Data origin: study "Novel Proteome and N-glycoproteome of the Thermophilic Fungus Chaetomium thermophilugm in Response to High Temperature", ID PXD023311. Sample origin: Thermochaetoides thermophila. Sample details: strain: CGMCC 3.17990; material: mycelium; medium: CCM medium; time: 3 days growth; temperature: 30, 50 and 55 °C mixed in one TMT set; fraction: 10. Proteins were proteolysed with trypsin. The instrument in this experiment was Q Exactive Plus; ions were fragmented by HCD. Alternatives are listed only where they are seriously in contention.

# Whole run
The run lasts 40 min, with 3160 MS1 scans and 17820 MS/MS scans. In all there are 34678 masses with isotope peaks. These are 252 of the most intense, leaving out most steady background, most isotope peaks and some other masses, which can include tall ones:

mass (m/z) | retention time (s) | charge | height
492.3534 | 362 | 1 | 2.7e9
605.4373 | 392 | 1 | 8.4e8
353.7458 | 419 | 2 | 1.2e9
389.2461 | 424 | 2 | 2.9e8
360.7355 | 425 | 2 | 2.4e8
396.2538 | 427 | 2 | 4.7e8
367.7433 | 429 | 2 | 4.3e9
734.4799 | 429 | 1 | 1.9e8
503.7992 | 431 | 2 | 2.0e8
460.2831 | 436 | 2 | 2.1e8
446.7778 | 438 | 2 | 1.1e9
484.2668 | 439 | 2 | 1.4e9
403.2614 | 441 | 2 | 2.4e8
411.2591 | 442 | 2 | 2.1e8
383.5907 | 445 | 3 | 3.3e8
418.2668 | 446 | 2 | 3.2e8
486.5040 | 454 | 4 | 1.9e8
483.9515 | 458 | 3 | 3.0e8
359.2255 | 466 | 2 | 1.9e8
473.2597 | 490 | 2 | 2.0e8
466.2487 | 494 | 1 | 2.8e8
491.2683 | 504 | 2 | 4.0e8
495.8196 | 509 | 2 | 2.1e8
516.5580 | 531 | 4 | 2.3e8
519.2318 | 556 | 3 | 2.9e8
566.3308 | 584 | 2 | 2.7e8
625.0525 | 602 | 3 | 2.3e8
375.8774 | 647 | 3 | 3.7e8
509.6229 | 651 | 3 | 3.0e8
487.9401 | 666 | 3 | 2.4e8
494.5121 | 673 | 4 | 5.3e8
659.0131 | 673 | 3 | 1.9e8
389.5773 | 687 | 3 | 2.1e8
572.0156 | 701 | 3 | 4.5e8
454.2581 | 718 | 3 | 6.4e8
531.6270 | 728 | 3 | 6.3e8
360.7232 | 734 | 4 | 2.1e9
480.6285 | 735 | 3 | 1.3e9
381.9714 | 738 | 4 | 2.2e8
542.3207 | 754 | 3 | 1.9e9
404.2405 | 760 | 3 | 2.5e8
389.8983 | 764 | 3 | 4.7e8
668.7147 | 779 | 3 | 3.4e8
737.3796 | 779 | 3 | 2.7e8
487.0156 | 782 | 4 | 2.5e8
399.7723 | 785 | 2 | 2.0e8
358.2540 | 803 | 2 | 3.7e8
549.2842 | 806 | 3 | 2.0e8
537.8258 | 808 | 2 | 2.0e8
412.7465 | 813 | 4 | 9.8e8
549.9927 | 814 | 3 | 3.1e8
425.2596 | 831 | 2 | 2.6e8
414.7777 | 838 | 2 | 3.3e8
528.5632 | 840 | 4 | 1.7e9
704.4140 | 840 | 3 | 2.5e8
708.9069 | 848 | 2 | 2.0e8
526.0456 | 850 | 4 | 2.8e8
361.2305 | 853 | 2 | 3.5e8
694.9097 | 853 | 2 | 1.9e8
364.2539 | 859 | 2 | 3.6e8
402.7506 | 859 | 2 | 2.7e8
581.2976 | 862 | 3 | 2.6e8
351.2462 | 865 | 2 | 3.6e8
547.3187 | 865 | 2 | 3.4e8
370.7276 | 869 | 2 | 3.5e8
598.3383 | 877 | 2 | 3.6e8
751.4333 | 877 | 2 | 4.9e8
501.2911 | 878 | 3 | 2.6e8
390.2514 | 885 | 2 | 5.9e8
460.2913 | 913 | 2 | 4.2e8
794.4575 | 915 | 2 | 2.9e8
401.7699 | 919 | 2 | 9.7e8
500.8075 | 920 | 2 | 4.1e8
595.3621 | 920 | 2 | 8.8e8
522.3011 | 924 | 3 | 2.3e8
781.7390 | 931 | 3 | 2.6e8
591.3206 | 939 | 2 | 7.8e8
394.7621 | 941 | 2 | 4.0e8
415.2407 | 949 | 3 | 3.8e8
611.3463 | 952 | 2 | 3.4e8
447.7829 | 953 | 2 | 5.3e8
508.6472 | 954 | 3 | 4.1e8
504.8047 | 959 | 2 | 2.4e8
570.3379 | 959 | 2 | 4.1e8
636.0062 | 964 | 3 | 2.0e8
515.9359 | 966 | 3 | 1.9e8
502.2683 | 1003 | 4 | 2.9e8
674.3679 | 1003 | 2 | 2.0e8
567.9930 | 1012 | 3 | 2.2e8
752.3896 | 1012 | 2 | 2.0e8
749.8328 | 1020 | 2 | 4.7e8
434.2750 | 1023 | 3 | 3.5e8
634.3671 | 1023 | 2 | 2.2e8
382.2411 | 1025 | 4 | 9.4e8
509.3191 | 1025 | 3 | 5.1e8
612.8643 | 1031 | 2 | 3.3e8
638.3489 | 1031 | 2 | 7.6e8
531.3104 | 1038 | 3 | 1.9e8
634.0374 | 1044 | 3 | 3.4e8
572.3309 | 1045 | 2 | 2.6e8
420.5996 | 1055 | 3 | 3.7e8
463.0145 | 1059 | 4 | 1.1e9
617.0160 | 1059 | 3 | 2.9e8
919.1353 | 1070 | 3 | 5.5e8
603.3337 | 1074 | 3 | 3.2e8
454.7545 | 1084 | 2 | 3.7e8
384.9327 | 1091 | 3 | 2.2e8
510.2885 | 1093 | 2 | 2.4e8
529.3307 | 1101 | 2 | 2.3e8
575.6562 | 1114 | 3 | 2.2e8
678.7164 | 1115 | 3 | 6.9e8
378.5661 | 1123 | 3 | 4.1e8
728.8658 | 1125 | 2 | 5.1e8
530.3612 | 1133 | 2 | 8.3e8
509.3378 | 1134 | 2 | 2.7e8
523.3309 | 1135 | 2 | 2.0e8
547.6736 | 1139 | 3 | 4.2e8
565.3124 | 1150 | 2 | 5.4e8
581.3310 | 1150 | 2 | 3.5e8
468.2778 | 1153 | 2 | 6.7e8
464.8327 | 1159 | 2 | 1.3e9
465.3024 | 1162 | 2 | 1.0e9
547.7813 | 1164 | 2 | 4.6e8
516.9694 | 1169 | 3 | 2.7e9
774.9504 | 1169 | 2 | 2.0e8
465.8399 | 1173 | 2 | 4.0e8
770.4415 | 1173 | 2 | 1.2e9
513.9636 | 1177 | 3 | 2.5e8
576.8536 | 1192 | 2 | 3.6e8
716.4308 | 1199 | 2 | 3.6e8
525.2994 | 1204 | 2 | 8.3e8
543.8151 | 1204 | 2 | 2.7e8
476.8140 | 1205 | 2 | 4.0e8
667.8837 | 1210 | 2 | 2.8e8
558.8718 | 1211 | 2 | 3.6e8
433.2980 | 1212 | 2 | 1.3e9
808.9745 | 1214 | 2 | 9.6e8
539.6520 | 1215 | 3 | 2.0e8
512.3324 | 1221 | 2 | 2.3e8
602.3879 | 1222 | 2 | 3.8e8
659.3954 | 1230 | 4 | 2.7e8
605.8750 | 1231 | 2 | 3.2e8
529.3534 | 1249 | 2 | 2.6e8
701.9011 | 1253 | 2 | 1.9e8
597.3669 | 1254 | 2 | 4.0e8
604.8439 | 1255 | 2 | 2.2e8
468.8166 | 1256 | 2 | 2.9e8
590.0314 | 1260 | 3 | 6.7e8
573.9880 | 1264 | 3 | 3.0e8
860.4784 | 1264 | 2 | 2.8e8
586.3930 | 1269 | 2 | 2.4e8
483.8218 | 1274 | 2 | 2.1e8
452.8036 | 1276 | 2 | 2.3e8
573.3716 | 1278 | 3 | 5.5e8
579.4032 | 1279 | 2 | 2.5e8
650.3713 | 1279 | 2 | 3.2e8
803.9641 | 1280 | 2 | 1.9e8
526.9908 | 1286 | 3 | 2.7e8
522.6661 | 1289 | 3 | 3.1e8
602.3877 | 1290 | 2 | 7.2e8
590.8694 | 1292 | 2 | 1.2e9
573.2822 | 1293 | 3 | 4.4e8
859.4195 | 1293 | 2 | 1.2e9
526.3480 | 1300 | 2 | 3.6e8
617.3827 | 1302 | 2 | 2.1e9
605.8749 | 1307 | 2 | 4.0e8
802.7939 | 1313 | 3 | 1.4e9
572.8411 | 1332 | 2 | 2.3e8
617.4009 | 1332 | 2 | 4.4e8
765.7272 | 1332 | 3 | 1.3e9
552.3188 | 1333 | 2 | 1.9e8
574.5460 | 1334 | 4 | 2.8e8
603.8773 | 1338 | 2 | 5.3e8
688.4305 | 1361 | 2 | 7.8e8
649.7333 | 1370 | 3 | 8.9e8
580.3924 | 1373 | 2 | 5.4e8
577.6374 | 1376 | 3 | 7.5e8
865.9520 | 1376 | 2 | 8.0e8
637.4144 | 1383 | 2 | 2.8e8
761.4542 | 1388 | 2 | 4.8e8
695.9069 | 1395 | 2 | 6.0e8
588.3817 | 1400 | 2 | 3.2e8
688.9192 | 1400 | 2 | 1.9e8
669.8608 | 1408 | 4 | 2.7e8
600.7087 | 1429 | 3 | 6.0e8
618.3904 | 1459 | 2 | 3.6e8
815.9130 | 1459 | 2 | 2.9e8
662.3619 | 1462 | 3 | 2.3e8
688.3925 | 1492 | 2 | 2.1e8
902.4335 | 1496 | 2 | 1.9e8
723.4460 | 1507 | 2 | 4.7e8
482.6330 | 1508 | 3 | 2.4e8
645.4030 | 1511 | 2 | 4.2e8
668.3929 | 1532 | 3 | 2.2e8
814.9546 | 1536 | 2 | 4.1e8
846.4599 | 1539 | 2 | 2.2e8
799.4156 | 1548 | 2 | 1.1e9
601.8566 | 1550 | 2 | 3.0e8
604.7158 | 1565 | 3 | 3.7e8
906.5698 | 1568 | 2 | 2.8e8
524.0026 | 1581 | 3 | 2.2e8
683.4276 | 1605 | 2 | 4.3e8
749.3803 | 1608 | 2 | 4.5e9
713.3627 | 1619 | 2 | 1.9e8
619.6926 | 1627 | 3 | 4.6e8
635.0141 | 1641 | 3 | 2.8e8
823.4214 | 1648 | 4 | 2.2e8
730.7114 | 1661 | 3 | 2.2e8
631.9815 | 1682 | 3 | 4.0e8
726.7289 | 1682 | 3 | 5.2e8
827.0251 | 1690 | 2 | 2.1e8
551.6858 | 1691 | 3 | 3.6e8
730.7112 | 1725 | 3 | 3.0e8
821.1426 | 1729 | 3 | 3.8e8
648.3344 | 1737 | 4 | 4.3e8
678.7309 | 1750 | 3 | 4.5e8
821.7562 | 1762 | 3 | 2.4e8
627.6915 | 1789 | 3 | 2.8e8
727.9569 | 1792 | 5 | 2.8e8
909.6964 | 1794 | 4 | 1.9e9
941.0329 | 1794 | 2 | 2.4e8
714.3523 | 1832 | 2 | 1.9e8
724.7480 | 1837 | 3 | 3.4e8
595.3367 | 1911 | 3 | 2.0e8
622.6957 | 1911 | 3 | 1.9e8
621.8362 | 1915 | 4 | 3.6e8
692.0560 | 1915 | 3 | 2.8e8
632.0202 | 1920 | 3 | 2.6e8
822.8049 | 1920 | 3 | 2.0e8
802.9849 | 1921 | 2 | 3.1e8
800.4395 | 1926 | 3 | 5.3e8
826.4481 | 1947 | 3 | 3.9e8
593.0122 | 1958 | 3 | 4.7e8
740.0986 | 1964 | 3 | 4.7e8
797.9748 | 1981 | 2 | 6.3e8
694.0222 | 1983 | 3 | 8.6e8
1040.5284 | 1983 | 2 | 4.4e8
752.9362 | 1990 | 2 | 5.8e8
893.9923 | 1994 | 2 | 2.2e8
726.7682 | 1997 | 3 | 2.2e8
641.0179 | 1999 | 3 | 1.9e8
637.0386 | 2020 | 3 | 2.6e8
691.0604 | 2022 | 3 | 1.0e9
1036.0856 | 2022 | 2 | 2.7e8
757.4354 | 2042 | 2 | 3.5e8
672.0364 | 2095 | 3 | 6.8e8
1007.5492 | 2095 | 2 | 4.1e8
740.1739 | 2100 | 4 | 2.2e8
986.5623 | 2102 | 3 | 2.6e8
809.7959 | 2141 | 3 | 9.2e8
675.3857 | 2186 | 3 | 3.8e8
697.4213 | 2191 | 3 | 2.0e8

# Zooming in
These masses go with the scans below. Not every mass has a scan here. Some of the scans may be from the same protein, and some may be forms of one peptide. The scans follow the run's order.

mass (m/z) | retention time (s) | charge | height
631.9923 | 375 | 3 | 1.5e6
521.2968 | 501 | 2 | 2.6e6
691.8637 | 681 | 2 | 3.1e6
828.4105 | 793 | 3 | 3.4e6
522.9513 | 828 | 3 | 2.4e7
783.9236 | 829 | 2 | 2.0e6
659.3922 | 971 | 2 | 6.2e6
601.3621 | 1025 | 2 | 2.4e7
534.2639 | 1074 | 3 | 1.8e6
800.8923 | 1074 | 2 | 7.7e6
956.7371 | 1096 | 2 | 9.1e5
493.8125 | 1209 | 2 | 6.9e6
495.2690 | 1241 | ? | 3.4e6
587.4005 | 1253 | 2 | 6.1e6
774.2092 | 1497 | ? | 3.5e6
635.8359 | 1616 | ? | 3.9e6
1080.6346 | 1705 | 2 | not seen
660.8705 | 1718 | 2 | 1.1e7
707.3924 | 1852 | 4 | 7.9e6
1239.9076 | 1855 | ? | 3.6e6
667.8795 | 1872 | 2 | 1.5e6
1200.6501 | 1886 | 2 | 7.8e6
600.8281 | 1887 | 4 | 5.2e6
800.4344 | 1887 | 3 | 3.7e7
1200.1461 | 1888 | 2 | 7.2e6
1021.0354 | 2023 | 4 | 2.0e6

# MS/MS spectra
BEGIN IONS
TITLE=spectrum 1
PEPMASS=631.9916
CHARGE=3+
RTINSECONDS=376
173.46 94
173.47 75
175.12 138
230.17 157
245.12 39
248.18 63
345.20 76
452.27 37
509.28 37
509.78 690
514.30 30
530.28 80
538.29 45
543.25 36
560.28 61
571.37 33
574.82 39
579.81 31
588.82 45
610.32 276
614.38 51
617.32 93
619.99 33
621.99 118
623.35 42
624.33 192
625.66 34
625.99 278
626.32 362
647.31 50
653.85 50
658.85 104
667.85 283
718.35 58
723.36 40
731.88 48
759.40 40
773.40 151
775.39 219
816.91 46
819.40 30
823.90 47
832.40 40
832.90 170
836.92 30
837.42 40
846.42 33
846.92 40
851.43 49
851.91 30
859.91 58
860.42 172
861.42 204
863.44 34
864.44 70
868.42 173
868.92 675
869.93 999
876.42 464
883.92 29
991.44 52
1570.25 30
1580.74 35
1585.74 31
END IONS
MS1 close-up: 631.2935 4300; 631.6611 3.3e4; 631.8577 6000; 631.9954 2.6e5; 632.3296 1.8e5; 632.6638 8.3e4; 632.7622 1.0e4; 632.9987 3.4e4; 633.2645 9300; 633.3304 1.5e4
Ion assignments: y1 at 175.12 | whole tag at 230.17 | y2-NH3 at 245.12 | b1 at 345.20 | b4²⁺ at 452.27 | b5²⁺ at 509.78 | b6²⁺ at 538.29 | y5-NH3 at 543.25 | y5 at 560.28 | b7-H2O²⁺ at 579.81 | b7²⁺ at 588.82 | b8²⁺ at 624.33 | precursor-H2O³⁺ at 625.99 | precursor-NH3³⁺ at 626.32 | y6 at 647.31 | b9-H2O²⁺ at 658.85 | b9²⁺ at 667.85 | y7 at 718.35 | y12-NH3²⁺ at 723.36 | y12²⁺ at 731.88 | b11²⁺ at 773.40 | y13²⁺ at 775.39 | b12²⁺ at 816.91 | y8 at 819.40 | b13-H2O²⁺ at 851.43 | b13-NH3²⁺ at 851.91 | y9 at 876.42 | y10 at 991.44
Plausible peptides:
#1 (tmt)-DSNK(tmt)DGTASPNSSR (99%)

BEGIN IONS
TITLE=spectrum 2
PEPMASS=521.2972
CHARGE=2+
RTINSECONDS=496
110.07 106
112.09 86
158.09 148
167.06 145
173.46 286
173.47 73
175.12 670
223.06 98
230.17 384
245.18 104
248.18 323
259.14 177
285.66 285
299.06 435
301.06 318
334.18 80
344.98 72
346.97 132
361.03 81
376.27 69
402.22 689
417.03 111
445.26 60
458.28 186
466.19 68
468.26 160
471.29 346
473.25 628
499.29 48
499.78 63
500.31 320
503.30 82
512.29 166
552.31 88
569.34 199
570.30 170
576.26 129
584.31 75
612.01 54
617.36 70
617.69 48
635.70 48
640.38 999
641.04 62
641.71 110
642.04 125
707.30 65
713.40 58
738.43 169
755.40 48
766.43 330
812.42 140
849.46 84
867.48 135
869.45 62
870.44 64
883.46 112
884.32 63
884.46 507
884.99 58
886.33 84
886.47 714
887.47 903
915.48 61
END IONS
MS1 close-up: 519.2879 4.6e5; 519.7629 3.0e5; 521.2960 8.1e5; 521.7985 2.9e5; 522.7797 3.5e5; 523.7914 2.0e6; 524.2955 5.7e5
Ion assignments: immonium R-NH3 at 112.09 | y1-NH3 at 158.09 | y1 at 175.12 | whole tag at 230.17 | y2-NH3 at 259.14 | b2 at 402.22 | a3 at 445.26 | b3 at 473.25 | precursor-H2O²⁺ at 512.29 | y5-NH3 at 552.31 | y5 at 569.34 | b4 at 570.30 | y6 at 640.38 | a6 at 738.43 | y7 at 755.40 | b6 at 766.43 | b7-H2O at 849.46 | b7 at 867.48
Plausible peptides:
#1 (tmt)-GDAPPVTR (99%)

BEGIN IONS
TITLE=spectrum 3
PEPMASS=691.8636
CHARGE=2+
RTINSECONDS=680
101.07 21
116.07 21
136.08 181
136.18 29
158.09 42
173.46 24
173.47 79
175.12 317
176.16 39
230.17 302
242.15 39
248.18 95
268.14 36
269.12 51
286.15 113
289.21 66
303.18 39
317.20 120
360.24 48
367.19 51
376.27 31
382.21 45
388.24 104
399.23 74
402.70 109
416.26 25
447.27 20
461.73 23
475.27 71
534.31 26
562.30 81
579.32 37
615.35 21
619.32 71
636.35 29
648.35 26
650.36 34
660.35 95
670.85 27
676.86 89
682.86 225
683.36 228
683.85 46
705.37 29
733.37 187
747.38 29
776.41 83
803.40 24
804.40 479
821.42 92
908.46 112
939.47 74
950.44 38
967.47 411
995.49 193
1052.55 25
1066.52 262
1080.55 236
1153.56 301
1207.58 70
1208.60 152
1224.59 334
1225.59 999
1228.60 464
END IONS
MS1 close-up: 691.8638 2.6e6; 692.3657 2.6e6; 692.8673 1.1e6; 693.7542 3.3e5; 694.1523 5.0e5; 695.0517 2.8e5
Ion assignments: immonium Q at 101.07 | immonium Y at 136.08 | y1-NH3 at 158.09 | y1 at 175.12 | whole tag at 230.17 | int. LQ at 242.15 | y2-NH3 at 286.15 | a1 at 289.21 | y2 at 303.18 | b1 at 317.20 | a2 at 360.24 | b2 at 388.24 | y3-NH3 at 399.23 | y7-NH3²⁺ at 402.70 | y3 at 416.26 | a3 at 447.27 | b3 at 475.27 | a4 at 534.31 | b4 at 562.30 | y4 at 579.32 | b5 at 619.32 | y5 at 650.36 | precursor-H2O²⁺ at 682.86 | precursor-NH3²⁺ at 683.36 | a6 at 705.37 | b6 at 733.37 | y6-NH3 at 747.38 | a7 at 776.41 | b7 at 804.40 | y7 at 821.42 | y8 at 908.46 | a8 at 939.47 | b8-NH3 at 950.44 | b8 at 967.47 | y9 at 995.49 | a9 at 1052.55 | y10 at 1066.52 | b9 at 1080.55 | b10 at 1208.60
Plausible peptides:
#1 (tmt)-SASSGNAYLQR (99%)

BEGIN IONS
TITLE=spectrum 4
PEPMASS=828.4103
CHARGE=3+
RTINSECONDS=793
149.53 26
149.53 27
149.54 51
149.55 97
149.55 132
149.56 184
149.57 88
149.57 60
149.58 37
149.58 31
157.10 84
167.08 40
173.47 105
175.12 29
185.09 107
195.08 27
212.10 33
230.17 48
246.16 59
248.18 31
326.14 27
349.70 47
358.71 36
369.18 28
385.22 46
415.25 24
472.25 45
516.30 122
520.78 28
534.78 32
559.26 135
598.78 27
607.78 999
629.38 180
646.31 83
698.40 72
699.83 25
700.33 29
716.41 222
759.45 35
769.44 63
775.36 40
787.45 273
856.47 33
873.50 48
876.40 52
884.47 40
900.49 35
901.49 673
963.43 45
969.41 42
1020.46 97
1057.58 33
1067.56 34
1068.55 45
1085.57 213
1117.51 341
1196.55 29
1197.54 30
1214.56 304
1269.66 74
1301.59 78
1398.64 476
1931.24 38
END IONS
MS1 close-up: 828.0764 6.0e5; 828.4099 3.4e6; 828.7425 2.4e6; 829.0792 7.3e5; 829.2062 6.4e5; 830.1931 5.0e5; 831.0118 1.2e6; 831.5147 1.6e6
Ion assignments: int. PS-CO at 157.10 | int. PS-H2O at 167.08 | y1 at 175.12 | int. PS at 185.09 | int. NP at 212.10 | whole tag at 230.17 | y2 at 246.16 | int. PSPS at 369.18 | b2 at 415.25 | y4 at 472.25 | b3 at 516.30 | y11²⁺ at 559.26 | y12-H2O²⁺ at 598.78 | y12²⁺ at 607.78 | b4 at 629.38 | y6 at 646.31 | b5-H2O at 698.40 | y14²⁺ at 699.83 | y14²⁺+i at 700.33 | b5 at 716.41 | a6 at 759.45 | b6-H2O at 769.44 | y7 at 775.36 | b6 at 787.45 | a7 at 873.50 | y8 at 876.40 | b7-NH3 at 884.47 | b7 at 901.49 | y9 at 963.43 | y10 at 1020.46 | a9 at 1057.58 | b9-H2O at 1067.56 | b9-NH3 at 1068.55 | b9 at 1085.57 | y11 at 1117.51 | y12-H2O at 1196.55 | y12-NH3 at 1197.54 | y12 at 1214.56 | b11 at 1269.66 | y13 at 1301.59 | y14 at 1398.64
Plausible peptides:
#1 (tmt)-ANTLSANPSPSPPGSTESSPEAR (99%)

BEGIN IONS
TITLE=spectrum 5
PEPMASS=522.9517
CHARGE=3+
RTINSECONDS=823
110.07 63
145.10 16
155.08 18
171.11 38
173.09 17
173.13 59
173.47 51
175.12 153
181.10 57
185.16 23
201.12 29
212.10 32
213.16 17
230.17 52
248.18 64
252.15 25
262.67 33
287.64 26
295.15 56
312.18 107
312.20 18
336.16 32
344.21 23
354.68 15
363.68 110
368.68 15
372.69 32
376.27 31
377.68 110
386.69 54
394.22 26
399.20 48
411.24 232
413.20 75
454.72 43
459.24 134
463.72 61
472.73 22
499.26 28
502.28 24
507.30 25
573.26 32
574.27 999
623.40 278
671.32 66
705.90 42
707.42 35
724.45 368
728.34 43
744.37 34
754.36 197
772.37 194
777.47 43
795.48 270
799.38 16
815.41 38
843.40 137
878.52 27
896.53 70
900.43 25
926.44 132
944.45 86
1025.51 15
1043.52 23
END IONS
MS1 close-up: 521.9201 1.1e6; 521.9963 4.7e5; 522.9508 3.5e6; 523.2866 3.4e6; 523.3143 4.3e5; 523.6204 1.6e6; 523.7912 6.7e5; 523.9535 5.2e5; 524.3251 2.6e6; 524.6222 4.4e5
Ion assignments: immonium H at 110.07 | int. TA-CO at 145.10 | int. TA-H2O at 155.08 | int. TA at 173.09 | int. TV-CO at 173.13 | y1 at 175.12 | int. VL-CO at 185.16 | int. TV at 201.12 | int. VL at 213.16 | whole tag at 230.17 | y4²⁺ at 262.67 | y2-NH3 at 295.15 | y2 at 312.18 | y5²⁺ at 312.20 | b1 at 344.21 | y3-NH3 at 394.22 | y3 at 411.24 | b2 at 459.24 | y4-NH3 at 507.30 | b3 at 574.27 | y5 at 623.40 | b4 at 671.32 | y6-NH3 at 707.42 | y6 at 724.45 | a5 at 744.37 | b5-H2O at 754.36 | b5 at 772.37 | y7-H2O at 777.47 | y7 at 795.48 | a6 at 815.41 | b6 at 843.40 | y8-H2O at 878.52 | y8 at 896.53 | b7-H2O at 926.44 | b7 at 944.45 | b8-H2O at 1025.51 | b8 at 1043.52
Plausible peptides:
#1 (tmt)-NDDPTATVLVHR (99%)

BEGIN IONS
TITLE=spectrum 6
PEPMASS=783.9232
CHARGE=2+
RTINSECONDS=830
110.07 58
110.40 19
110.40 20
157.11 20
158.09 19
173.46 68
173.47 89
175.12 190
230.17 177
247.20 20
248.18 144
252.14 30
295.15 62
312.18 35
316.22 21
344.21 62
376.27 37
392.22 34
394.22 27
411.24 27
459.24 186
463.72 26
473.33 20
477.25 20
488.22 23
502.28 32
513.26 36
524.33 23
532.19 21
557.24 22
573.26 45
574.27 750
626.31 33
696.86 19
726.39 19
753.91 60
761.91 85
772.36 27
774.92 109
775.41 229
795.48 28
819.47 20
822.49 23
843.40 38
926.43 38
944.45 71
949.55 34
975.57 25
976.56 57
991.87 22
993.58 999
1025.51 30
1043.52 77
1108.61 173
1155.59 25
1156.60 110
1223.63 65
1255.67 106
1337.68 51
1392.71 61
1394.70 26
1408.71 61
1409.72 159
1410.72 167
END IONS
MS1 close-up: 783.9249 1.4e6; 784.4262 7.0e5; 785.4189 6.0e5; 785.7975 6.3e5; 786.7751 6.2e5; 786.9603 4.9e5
Same neutral mass as scan 5, at another charge and at about the same time. Recurring here: scan 5's b5, b6, b7, b8, y1, y2, y3 and y7.
Ion assignments: immonium H at 110.07 | y1-H2O at 157.11 | y1-NH3 at 158.09 | y1 at 175.12 | whole tag at 230.17 | y2-NH3 at 295.15 | y2 at 312.18 | a1 at 316.22 | b1 at 344.21 | y3-NH3 at 394.22 | y3 at 411.24 | b2 at 459.24 | y4 at 524.33 | b3-NH3 at 557.24 | b3 at 574.27 | b11²⁺ at 696.86 | b5 at 772.36 | precursor-H2O²⁺ at 774.92 | precursor-NH3²⁺ at 775.41 | y7 at 795.48 | b6 at 843.40 | b7-H2O at 926.43 | b7 at 944.45 | y9-H2O at 975.57 | y9-NH3 at 976.56 | y9 at 993.58 | b8-H2O at 1025.51 | b8 at 1043.52 | y10 at 1108.61 | b9 at 1156.60 | y11 at 1223.63 | b10 at 1255.67
Plausible peptides:
#1 (tmt)-NDDPTATVLVHR (99%)

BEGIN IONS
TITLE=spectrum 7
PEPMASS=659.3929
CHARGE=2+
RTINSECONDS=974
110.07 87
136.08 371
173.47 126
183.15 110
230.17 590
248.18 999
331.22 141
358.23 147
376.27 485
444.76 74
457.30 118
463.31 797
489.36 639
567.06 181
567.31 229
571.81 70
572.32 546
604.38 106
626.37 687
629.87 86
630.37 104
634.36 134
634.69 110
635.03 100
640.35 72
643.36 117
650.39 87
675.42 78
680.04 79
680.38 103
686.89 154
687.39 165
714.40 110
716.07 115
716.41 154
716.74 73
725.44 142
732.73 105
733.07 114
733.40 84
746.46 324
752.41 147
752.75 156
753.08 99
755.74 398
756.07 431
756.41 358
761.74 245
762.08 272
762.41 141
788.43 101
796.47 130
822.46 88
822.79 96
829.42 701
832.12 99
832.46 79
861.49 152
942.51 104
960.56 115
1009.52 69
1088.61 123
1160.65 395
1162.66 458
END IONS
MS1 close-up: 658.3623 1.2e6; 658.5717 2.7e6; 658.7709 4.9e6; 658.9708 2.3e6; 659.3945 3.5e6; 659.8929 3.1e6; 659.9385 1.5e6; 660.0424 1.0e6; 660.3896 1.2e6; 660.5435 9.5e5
Ion assignments: whole tag at 230.17 | b2 at 358.23 | y1 at 376.27 | b3 at 457.30 | y2 at 489.36 | b4 at 572.32 | y3 at 604.38 | b5 at 643.36 | precursor-H2O²⁺ at 650.39 | y4 at 675.42 | b6 at 714.40 | y5 at 746.46 | b7 at 829.42 | y6 at 861.49 | b8 at 942.51 | y7 at 960.56
Plausible peptides:
#1 (tmt)-GAVDAADIK(tmt) (99%)

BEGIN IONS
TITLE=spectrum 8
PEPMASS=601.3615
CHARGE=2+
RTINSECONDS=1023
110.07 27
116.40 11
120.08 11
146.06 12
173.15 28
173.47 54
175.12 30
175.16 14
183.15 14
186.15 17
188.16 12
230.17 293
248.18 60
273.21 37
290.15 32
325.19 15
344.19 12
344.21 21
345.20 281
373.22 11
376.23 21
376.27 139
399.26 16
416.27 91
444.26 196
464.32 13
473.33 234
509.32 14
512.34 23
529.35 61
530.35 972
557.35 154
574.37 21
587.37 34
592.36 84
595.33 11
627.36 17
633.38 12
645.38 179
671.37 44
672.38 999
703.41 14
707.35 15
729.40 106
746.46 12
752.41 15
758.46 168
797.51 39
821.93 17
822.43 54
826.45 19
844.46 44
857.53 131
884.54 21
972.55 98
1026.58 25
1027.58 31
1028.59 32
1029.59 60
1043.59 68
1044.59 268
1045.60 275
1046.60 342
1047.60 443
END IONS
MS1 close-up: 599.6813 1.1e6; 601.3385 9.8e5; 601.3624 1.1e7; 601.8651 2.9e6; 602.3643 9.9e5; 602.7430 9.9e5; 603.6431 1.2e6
Ion assignments: whole tag at 230.17 | b1 at 345.20 | y1 at 376.27 | a2 at 416.27 | b2 at 444.26 | y2 at 473.33 | y3-H2O at 512.34 | a3 at 529.35 | y3 at 530.35 | b3 at 557.35 | precursor-H2O²⁺ at 592.36 | y4-H2O at 627.36 | y4 at 645.38 | b4 at 672.38 | b5 at 729.40 | y5 at 758.46 | b6 at 826.45 | y6 at 857.53
Plausible peptides:
#1 (tmt)-DVLDGPK(tmt) (99%)

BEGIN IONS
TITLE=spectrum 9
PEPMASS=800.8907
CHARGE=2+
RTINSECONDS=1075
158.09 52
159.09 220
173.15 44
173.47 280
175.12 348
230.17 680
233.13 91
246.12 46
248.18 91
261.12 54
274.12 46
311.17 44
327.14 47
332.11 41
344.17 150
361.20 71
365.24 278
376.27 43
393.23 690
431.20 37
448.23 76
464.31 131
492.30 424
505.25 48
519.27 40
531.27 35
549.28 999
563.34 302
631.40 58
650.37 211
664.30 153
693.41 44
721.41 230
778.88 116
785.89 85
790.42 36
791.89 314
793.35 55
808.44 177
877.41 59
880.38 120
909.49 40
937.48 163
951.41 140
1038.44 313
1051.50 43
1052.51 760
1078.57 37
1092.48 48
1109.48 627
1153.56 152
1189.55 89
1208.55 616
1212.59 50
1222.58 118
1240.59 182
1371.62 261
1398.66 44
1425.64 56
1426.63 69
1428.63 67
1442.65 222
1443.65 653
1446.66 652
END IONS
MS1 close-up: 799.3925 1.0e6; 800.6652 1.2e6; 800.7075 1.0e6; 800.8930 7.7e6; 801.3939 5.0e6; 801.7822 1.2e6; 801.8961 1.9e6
Ion assignments: y1-NH3 at 158.09 | immonium W at 159.09 | y1 at 175.12 | whole tag at 230.17 | int. SW-CO at 246.12 | int. SW at 274.12 | int. SED at 332.11 | y2-NH3 at 344.17 | y2 at 361.20 | a1 at 365.24 | b1 at 393.23 | y3-NH3 at 431.20 | y3 at 448.23 | a2 at 464.31 | b2 at 492.30 | y4-H2O at 531.27 | y4 at 549.28 | b3 at 563.34 | b4 at 650.37 | y5 at 664.30 | a5 at 693.41 | b5 at 721.41 | b6-H2O at 790.42 | precursor-H2O²⁺ at 791.89 | y6 at 793.35 | b6 at 808.44 | y7 at 880.38 | a7 at 909.49 | b7 at 937.48 | y8 at 951.41 | y9 at 1038.44 | b8 at 1052.51 | y10 at 1109.48 | b9 at 1153.56 | y11 at 1208.55 | a10 at 1212.59 | b10-H2O at 1222.58 | b10 at 1240.59
Plausible peptides:
#1 (tmt)-YVASASEDTSWR (99%)

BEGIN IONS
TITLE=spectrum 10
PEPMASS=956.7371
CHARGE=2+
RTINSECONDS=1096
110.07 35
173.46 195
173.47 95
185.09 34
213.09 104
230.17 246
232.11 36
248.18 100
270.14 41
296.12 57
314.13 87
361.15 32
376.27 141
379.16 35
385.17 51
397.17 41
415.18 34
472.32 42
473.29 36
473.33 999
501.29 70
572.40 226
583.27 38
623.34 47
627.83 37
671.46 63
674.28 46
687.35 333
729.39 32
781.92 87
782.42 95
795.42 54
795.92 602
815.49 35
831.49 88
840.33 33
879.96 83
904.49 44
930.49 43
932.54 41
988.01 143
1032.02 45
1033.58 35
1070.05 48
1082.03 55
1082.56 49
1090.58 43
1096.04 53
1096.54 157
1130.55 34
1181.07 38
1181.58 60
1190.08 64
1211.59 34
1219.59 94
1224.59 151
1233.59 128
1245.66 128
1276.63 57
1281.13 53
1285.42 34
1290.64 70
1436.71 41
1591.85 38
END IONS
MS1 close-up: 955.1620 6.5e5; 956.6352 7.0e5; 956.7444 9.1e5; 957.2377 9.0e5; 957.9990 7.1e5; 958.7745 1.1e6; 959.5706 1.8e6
Ion assignments: none
Plausible peptides: no reliable match

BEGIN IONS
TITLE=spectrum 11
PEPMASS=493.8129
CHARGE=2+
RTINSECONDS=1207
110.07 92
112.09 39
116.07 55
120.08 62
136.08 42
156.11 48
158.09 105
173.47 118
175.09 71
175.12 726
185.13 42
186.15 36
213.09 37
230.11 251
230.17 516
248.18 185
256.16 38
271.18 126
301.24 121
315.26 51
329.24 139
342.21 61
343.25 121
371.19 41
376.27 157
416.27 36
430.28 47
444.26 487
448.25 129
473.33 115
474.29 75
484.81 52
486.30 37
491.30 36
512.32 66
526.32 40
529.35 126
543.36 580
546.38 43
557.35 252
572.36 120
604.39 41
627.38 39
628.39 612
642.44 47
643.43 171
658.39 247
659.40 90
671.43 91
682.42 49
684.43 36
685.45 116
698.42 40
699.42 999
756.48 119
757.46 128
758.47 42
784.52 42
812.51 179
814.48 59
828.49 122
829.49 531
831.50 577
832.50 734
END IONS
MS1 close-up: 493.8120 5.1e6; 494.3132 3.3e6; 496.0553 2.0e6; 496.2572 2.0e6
Ion assignments: immonium R-NH3 at 112.09 | y1-NH3 at 158.09 | y1 at 175.12 | int. IA at 185.13 | whole tag at 230.17 | int. IAA at 256.16 | y2-NH3 at 271.18 | a1 at 301.24 | b1 at 329.24 | y3-NH3 at 342.21 | int. DIAA at 371.19 | a2 at 416.27 | y4 at 430.28 | b2 at 444.26 | precursor-H2O²⁺ at 484.81 | a3 at 529.35 | y5 at 543.36 | b3 at 557.35 | b4 at 628.39 | y6 at 658.39 | a5 at 671.43 | b5 at 699.42 | b6 at 812.51
Plausible peptides:
#1 (tmt)-VDIAALR (50%)
#2 (tmt)-VDIAAIR (50%)
Mass alone cannot separate the I and L versions.

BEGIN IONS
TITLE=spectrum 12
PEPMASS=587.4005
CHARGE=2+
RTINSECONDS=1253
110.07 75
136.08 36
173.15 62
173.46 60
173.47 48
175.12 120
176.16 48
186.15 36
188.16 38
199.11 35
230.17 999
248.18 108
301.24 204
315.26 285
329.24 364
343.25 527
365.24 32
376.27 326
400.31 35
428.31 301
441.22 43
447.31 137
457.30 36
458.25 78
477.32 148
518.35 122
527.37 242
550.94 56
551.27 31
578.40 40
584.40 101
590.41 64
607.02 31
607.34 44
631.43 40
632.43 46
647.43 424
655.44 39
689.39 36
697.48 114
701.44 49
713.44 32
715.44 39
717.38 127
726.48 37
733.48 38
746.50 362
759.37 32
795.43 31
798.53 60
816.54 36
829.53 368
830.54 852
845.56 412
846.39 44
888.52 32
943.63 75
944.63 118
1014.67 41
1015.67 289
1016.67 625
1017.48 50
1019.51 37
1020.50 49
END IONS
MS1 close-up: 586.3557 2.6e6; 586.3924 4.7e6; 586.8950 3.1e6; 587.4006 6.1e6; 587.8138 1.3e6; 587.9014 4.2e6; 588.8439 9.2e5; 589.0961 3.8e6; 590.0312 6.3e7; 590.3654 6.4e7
Ion assignments: whole tag at 230.17 | a1 at 301.24 | b1 at 329.24 | y5-NH3²⁺ at 365.24 | y1 at 376.27 | a2 at 400.31 | b2 at 428.31 | y2 at 477.32 | b3 at 527.37 | precursor-H2O²⁺ at 578.40 | b4 at 584.40 | y3 at 590.41 | y4 at 647.43 | b5 at 697.48 | y5 at 746.50 | b6 at 798.53 | y6 at 845.56
Plausible peptides:
#1 (tmt)-VVVGLTK(tmt) (99%)

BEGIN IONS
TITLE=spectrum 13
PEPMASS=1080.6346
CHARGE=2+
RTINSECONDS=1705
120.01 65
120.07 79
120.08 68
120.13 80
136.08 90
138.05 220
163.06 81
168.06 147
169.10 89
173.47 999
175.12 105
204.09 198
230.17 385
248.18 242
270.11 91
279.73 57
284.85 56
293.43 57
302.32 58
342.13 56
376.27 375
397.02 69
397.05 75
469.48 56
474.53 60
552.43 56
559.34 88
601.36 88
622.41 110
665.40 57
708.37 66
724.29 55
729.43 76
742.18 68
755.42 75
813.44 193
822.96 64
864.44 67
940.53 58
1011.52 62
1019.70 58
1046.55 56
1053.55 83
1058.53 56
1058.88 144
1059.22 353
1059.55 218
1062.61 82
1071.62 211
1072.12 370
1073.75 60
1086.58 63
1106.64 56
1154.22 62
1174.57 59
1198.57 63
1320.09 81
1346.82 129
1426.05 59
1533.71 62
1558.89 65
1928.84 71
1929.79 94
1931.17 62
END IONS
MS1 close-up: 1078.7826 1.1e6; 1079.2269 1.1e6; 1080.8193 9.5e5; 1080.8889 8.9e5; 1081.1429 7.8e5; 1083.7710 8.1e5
Ion assignments: none
Plausible peptides: no reliable match

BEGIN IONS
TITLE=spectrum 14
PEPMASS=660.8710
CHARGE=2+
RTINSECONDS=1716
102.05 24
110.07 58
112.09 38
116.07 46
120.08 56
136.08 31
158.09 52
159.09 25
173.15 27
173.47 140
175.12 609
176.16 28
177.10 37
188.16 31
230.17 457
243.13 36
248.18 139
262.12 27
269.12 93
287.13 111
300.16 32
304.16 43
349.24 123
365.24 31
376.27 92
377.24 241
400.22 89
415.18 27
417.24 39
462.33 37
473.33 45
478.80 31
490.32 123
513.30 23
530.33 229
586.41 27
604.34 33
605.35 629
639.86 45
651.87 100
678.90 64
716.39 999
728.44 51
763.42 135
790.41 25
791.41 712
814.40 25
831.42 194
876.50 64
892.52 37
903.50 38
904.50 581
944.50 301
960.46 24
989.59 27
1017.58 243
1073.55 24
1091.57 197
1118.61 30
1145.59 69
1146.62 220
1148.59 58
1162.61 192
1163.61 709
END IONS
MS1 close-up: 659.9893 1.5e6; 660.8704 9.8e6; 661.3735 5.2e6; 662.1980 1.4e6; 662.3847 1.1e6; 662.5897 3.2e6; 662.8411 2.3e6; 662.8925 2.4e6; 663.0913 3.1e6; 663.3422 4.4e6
Ion assignments: immonium E at 102.05 | immonium R-NH3 at 112.09 | immonium F at 120.08 | y1-NH3 at 158.09 | y1 at 175.12 | whole tag at 230.17 | int. EL at 243.13 | y2-NH3 at 287.13 | int. GEL at 300.16 | y2 at 304.16 | a1 at 349.24 | b1 at 377.24 | y3-NH3 at 400.22 | int. LDGE at 415.18 | y3 at 417.24 | a2 at 462.33 | b2 at 490.32 | y4-NH3 at 513.30 | y4 at 530.33 | b3 at 605.35 | precursor-H2O²⁺ at 651.87 | y6 at 716.39 | a5 at 763.42 | b5 at 791.41 | y7-NH3 at 814.40 | y7 at 831.42 | a6 at 876.50 | b6 at 904.50 | y8 at 944.50 | a7 at 989.59 | b7 at 1017.58 | b8 at 1146.62
Plausible peptides:
#1 (tmt)-FLDGELLER (99%)

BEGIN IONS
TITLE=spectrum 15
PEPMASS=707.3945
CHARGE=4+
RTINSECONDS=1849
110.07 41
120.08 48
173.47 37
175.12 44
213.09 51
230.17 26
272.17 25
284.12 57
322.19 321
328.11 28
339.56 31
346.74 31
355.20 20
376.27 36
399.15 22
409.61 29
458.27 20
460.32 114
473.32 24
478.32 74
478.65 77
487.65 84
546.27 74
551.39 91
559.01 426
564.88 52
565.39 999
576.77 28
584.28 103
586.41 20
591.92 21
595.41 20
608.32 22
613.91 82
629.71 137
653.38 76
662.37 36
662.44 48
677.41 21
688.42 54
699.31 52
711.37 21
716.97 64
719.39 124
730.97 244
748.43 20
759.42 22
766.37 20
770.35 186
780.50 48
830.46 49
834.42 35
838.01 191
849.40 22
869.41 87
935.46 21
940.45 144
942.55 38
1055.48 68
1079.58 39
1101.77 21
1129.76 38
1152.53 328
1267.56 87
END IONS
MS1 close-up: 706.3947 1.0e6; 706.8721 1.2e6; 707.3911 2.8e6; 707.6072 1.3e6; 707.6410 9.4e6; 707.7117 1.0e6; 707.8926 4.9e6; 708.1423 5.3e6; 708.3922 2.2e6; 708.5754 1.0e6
Ion assignments: immonium H at 110.07 | immonium F at 120.08 | y1 at 175.12 | int. DP at 213.09 | whole tag at 230.17 | int. PDA at 284.12 | y2 at 322.19 | int. DPD at 328.11 | b4-NH3²⁺ at 346.74 | int. DPDA at 399.15 | b6²⁺ at 460.32 | b11³⁺ at 487.65 | int. PPHVD at 546.27 | b13³⁺ at 559.01 | b8²⁺ at 565.39 | y10²⁺ at 576.77 | y4 at 584.28 | b3-NH3 at 595.41 | b9²⁺ at 613.91 | b15³⁺ at 629.71 | b16³⁺ at 653.38 | b10²⁺ at 662.44 | y5 at 699.31 | b11²⁺ at 730.97 | b19³⁺ at 748.43 | y6 at 770.35 | b12²⁺ at 780.50 | b13²⁺ at 838.01 | y15²⁺ at 849.40 | y7 at 869.41 | y8 at 940.45 | y9 at 1055.48 | a8 at 1101.77 | b8 at 1129.76 | y10 at 1152.53 | y11 at 1267.56
Plausible peptides:
#1 (tmt)-IIRPPLPLPPHVDPDAVADFDFR (99%)

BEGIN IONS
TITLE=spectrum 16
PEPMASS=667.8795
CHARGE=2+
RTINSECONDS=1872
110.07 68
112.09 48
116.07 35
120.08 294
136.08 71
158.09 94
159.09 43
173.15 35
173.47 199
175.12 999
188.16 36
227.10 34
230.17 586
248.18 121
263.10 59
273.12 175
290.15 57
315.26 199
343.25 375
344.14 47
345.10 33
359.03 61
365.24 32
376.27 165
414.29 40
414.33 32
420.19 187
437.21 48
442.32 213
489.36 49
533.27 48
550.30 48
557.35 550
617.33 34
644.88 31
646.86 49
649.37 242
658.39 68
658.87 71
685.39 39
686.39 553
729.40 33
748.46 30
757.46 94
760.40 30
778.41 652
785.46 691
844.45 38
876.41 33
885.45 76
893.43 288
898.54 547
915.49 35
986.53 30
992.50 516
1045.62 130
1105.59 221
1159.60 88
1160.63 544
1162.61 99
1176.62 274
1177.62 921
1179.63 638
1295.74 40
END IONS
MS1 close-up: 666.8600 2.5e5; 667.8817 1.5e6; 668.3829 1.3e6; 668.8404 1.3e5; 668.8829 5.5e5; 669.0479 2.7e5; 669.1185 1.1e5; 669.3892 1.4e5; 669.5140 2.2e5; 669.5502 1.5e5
Ion assignments: immonium R-NH3 at 112.09 | immonium F at 120.08 | y1-NH3 at 158.09 | y1 at 175.12 | whole tag at 230.17 | int. FD at 263.10 | y2-NH3 at 273.12 | y2 at 290.15 | a1 at 315.26 | b1 at 343.25 | int. VDE at 344.14 | a2 at 414.33 | y3-NH3 at 420.19 | y3 at 437.21 | b2 at 442.32 | y4-NH3 at 533.27 | y4 at 550.30 | b3 at 557.35 | y5 at 649.37 | a4 at 658.39 | precursor-H2O²⁺ at 658.87 | b4 at 686.39 | a5 at 757.46 | y6-H2O at 760.40 | y6 at 778.41 | b5 at 785.46 | y7-NH3 at 876.41 | y7 at 893.43 | b6 at 898.54 | y8 at 992.50 | b7 at 1045.62 | b8 at 1160.63
Plausible peptides:
#1 (tmt)-LVDEVLFDR (99%)

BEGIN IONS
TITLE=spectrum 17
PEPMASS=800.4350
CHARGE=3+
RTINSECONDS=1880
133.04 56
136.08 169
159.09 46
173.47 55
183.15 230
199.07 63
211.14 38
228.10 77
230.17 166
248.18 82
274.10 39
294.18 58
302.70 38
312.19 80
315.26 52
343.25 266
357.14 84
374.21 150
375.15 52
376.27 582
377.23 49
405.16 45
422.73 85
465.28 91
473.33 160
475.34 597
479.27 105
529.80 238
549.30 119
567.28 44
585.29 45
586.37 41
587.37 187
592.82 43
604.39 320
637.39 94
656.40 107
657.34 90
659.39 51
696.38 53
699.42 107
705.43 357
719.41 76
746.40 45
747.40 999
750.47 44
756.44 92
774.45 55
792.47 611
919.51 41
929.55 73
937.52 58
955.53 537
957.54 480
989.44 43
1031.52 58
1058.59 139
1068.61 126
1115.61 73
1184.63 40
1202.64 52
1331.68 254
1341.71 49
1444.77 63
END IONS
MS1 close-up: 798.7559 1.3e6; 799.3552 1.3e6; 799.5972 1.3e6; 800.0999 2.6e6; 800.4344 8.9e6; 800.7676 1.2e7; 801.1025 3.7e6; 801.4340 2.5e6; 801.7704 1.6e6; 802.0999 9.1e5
Ion assignments: immonium C(cam) at 133.04 | immonium Y at 136.08 | int. PI-CO at 183.15 | int. PI at 211.14 | whole tag at 230.17 | int. GSE at 274.10 | int. PIT-H2O at 294.18 | int. PIT at 312.19 | a1 at 315.26 | b1 at 343.25 | int. TGSE at 375.15 | y1 at 376.27 | int. PFC(cam) at 405.16 | y2 at 475.34 | int. PITGSE at 585.29 | y3-H2O at 586.37 | b3 at 587.37 | y3 at 604.39 | y4 at 705.43 | a4 at 719.41 | b4 at 747.40 | y5-H2O at 774.45 | y5 at 792.47 | a6 at 929.55 | y6-H2O at 937.52 | y6 at 955.53 | b6 at 957.54 | b7 at 1058.59 | y7 at 1068.61 | b8 at 1115.61 | b9-H2O at 1184.63 | b9 at 1202.64 | b10 at 1331.68 | y10 at 1341.71 | b11 at 1444.77
Plausible peptides:
#1 (tmt)-IPFC(cam)PITGSEIYSTEVK(tmt) (99%)

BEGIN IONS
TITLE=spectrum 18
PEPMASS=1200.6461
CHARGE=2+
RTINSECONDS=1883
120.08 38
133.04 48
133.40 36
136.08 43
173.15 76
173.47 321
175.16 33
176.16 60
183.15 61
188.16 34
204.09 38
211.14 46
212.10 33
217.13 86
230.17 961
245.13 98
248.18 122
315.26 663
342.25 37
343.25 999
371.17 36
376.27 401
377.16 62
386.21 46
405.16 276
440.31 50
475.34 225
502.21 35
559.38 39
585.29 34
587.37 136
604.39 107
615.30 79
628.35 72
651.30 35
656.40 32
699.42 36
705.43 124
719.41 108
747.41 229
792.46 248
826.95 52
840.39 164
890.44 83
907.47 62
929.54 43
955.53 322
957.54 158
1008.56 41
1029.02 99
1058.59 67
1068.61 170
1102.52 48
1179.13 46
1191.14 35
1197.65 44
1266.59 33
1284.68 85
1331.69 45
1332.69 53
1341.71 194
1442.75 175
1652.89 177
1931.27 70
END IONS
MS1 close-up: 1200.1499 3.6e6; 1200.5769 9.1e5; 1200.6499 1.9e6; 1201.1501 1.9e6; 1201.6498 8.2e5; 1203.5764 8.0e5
Ion assignments: immonium F at 120.08 | immonium C(cam) at 133.04 | immonium Y at 136.08 | int. PI-CO at 183.15 | int. PI at 211.14 | int. PF-CO at 217.13 | whole tag at 230.17 | int. PF at 245.13 | a1 at 315.26 | b1 at 343.25 | int. C(cam)PI at 371.17 | y1 at 376.27 | int. PFC(cam) at 405.16 | b2 at 440.31 | y2 at 475.34 | int. PFC(cam)P at 502.21 | a3 at 559.38 | int. PITGSE at 585.29 | b3 at 587.37 | y3 at 604.39 | int. PFC(cam)PI at 615.30 | y4 at 705.43 | a4 at 719.41 | b4 at 747.41 | y5 at 792.46 | y13²⁺ at 826.95 | a6 at 929.54 | y6 at 955.53 | b6 at 957.54 | y16²⁺ at 1029.02 | b7 at 1058.59 | y7 at 1068.61 | precursor-H2O²⁺ at 1191.14 | y8 at 1197.65 | y9 at 1284.68 | b10 at 1331.69 | b10+i at 1332.69 | y10 at 1341.71 | y11 at 1442.75 | y13 at 1652.89
Plausible peptides:
#1 (tmt)-IPFC(cam)PITGSEIYSTEVK(tmt) via the M+1 peak (99%)

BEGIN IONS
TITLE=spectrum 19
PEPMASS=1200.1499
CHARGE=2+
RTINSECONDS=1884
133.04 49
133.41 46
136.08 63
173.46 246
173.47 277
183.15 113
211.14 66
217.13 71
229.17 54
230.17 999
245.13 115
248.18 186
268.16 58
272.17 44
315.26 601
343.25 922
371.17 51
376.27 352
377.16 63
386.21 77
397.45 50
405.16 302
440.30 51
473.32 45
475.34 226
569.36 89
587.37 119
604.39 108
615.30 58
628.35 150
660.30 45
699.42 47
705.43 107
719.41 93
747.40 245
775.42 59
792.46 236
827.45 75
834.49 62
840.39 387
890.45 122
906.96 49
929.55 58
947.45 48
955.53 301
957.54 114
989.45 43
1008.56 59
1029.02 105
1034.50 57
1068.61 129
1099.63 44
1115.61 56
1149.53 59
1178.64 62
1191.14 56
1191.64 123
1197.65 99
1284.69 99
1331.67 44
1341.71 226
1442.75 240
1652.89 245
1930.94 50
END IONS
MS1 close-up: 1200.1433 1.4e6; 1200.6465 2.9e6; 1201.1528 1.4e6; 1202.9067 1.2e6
Same neutral mass as scan 17, at another charge and at about the same time. The peaks in common include that scan's y1, y2, y3, y4, y5, y6, y7 and y10.
Ion assignments: immonium C(cam) at 133.04 | immonium Y at 136.08 | int. PI-CO at 183.15 | int. PI at 211.14 | int. PF-CO at 217.13 | whole tag at 230.17 | int. PF at 245.13 | a1 at 315.26 | b1 at 343.25 | int. C(cam)PI at 371.17 | y1 at 376.27 | int. PFC(cam) at 405.16 | b2 at 440.30 | y2 at 475.34 | b3-H2O at 569.36 | b3 at 587.37 | y3 at 604.39 | int. PFC(cam)PI at 615.30 | y4 at 705.43 | a4 at 719.41 | b4 at 747.40 | y5 at 792.46 | y14²⁺ at 906.96 | a6 at 929.55 | y6 at 955.53 | b6 at 957.54 | y16²⁺ at 1029.02 | y7 at 1068.61 | b8 at 1115.61 | precursor-H2O²⁺ at 1191.14 | precursor-NH3²⁺ at 1191.64 | y8 at 1197.65 | y9 at 1284.69 | b10 at 1331.67 | y10 at 1341.71 | y11 at 1442.75 | y13 at 1652.89
Plausible peptides:
#1 (tmt)-IPFC(cam)PITGSEIYSTEVK(tmt) (99%)

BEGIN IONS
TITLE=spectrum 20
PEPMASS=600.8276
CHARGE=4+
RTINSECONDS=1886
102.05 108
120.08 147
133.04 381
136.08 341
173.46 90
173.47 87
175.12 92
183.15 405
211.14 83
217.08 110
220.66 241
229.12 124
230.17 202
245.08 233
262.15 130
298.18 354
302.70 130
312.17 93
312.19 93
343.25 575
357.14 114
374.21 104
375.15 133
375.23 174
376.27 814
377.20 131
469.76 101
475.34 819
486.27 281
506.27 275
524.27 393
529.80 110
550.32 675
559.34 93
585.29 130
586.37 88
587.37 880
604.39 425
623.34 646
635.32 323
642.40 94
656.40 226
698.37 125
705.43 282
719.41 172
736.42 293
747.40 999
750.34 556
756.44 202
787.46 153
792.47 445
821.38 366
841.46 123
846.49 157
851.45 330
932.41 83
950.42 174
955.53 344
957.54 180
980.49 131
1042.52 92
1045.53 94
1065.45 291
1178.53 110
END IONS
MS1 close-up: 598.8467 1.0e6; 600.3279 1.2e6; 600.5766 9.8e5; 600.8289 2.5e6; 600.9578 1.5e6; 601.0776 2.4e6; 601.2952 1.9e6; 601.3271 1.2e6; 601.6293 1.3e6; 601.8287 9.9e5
Ion assignments: immonium E at 102.05 | immonium F at 120.08 | immonium C(cam) at 133.04 | immonium Y at 136.08 | whole tag at 230.17 | int. PIT at 312.19 | b1 at 343.25 | int. TGSE at 375.15 | y1 at 376.27 | y6-NH3²⁺ at 469.76 | y2 at 475.34 | int. PITGSE at 585.29 | y3-H2O at 586.37 | b3 at 587.37 | y3 at 604.39 | y4 at 705.43 | a4 at 719.41 | b4 at 747.40 | y5 at 792.47 | y6 at 955.53 | b6 at 957.54 | y15²⁺ at 980.49
Plausible peptides:
#1 (tmt)-IPFC(cam)PITGSEIYSTEVK(tmt) via the M+1 peak (99%)

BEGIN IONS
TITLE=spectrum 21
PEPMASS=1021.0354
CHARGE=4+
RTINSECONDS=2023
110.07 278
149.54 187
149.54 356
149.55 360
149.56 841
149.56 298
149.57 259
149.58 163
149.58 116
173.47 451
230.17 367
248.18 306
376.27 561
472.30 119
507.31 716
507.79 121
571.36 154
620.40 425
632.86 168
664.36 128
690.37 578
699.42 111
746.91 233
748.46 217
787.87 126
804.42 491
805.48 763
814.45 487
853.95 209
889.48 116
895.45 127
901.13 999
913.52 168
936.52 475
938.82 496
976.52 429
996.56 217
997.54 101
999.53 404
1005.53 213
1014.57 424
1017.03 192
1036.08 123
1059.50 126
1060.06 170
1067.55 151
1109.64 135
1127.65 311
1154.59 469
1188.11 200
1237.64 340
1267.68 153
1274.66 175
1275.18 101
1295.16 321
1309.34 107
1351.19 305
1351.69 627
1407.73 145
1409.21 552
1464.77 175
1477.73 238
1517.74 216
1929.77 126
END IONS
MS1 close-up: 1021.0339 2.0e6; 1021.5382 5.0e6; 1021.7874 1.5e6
Ion assignments: immonium H at 110.07 | whole tag at 230.17 | y1 at 376.27 | b2 at 472.30 | y2 at 507.31 | b3 at 571.36 | y3 at 620.40 | b9²⁺ at 632.86 | b10²⁺ at 690.37 | b4 at 699.42 | b11²⁺ at 746.91 | y4 at 748.46 | b12²⁺ at 804.42 | y5 at 805.48 | b5 at 814.45 | b13²⁺ at 853.95 | b14²⁺ at 889.48 | b23³⁺ at 901.13 | b6 at 913.52 | y6 at 936.52 | b24³⁺ at 938.82 | b25³⁺ at 976.52 | b7-H2O at 996.56 | b7-NH3 at 997.54 | b26³⁺ at 1005.53 | b7 at 1014.57 | b17²⁺ at 1060.06 | y7 at 1067.55 | b8-H2O at 1109.64 | b8 at 1127.65 | y8 at 1154.59 | y20²⁺ at 1188.11 | y21²⁺ at 1237.64 | y9 at 1267.68 | y22²⁺ at 1295.16 | b23²⁺ at 1351.19 | y23²⁺ at 1351.69 | b24²⁺ at 1407.73 | y24²⁺ at 1409.21
Plausible peptides:
#1 (tmt)-EIVQDVTLHDLDVANARPQGGQDIISMMGQLMK(tmt) (99%)

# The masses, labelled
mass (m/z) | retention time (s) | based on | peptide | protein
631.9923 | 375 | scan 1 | (tmt)-DSNK(tmt)DGTASPNSSR | Serine/threonine-protein phosphatase 2A 56 kDa regulatory subunit (G0SF98)
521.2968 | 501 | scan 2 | (tmt)-GDAPPVTR | Putative actin binding protein (G0SER2)
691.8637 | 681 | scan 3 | (tmt)-SASSGNAYLQR | GPI-anchored cell surface glycoprotein (G0S6L4)
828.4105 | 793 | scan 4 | (tmt)-ANTLSANPSPSPPGSTESSPEAR | GPI-anchored cell surface glycoprotein (G0S6L4)
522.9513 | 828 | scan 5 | (tmt)-NDDPTATVLVHR | SURF1-like protein (G0S1C1)
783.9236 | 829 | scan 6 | (tmt)-NDDPTATVLVHR | SURF1-like protein (G0S1C1)
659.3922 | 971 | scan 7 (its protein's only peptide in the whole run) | (tmt)-GAVDAADIK(tmt) | Ubiquitin ligase activity-like protein (G0S608) (rests on one peptide)
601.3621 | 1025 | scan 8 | (tmt)-DVLDGPK(tmt) | Serine/threonine-protein phosphatase 2A 56 kDa regulatory subunit (G0SF98)
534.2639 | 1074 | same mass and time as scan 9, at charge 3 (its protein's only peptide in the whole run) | (tmt)-YVASASEDTSWR | Pre-mRNA processing factor 4 (PRP4)-like domain-containing protein (G0SBU2) (rests on one peptide)
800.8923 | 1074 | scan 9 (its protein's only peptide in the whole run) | (tmt)-YVASASEDTSWR | Pre-mRNA processing factor 4 (PRP4)-like domain-containing protein (G0SBU2) (rests on one peptide)
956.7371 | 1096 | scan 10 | unknown | -
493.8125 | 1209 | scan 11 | (tmt)-VDIAALR (I or L uncertain) | Putative actin binding protein (G0SER2)
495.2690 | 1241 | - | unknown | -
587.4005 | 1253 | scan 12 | (tmt)-VVVGLTK(tmt) | DNA damage-binding protein 1 (G0S7D9)
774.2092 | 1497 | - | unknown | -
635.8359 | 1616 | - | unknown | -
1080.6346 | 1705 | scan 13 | unknown | -
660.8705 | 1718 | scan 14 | (tmt)-FLDGELLER | DNA damage-binding protein 1 (G0S7D9)
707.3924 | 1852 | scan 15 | (tmt)-IIRPPLPLPPHVDPDAVADFDFR | SURF1-like protein (G0S1C1)
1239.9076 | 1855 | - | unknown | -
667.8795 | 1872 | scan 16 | (tmt)-LVDEVLFDR | DNA damage-binding protein 1 (G0S7D9)
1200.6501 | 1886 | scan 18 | (tmt)-IPFC(cam)PITGSEIYSTEVK(tmt) via the M+1 peak | RuvB-like helicase (G0RYI5)
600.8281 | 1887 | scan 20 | (tmt)-IPFC(cam)PITGSEIYSTEVK(tmt) via the M+1 peak | RuvB-like helicase (G0RYI5)
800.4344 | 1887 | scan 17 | (tmt)-IPFC(cam)PITGSEIYSTEVK(tmt) | RuvB-like helicase (G0RYI5)
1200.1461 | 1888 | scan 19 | (tmt)-IPFC(cam)PITGSEIYSTEVK(tmt) | RuvB-like helicase (G0RYI5)
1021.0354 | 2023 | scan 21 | (tmt)-EIVQDVTLHDLDVANARPQGGQDIISMMGQLMK(tmt) | RuvB-like helicase (G0RYI5)

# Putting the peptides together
- Scans 1 and 8: 2 peptides of Serine/threonine-protein phosphatase 2A 56 kDa regulatory subunit (CTHT_0061290, G0SF98, Chaetomium thermophilum). These scans cover residues 24-37 and 168-174 of its 696 residues.
- Scans 2 and 11: 2 peptides of Putative actin binding protein (CTHT_0059400, G0SER2, Chaetomium thermophilum). These scans cover residues 213-220 and 272-278 of its 789 residues.
- Scans 3 and 4: 2 peptides of GPI-anchored cell surface glycoprotein (CTHT_0026630, G0S6L4, Chaetomium thermophilum). These scans cover residues 757-767 and 843-865 of its 1259 residues.
- Scans 5, 6 and 15: 2 peptides of SURF1-like protein (CTHT_0013070, G0S1C1, Chaetomium thermophilum). These scans cover residues 130-152 and 188-199 of its 341 residues.
- Scans 12, 14 and 16: 3 peptides of DNA damage-binding protein 1 (CTHT_0036510, G0S7D9, Chaetomium thermophilum). These scans cover residues 738-746, 842-848 and 1058-1066 of its 1100 residues.
- Scans 17, 18, 19, 20 and 21: 2 peptides of RuvB-like helicase (CTHT_0006820, G0RYI5, Chaetomium thermophilum). These scans cover residues 92-108 and 234-266 of its 462 residues.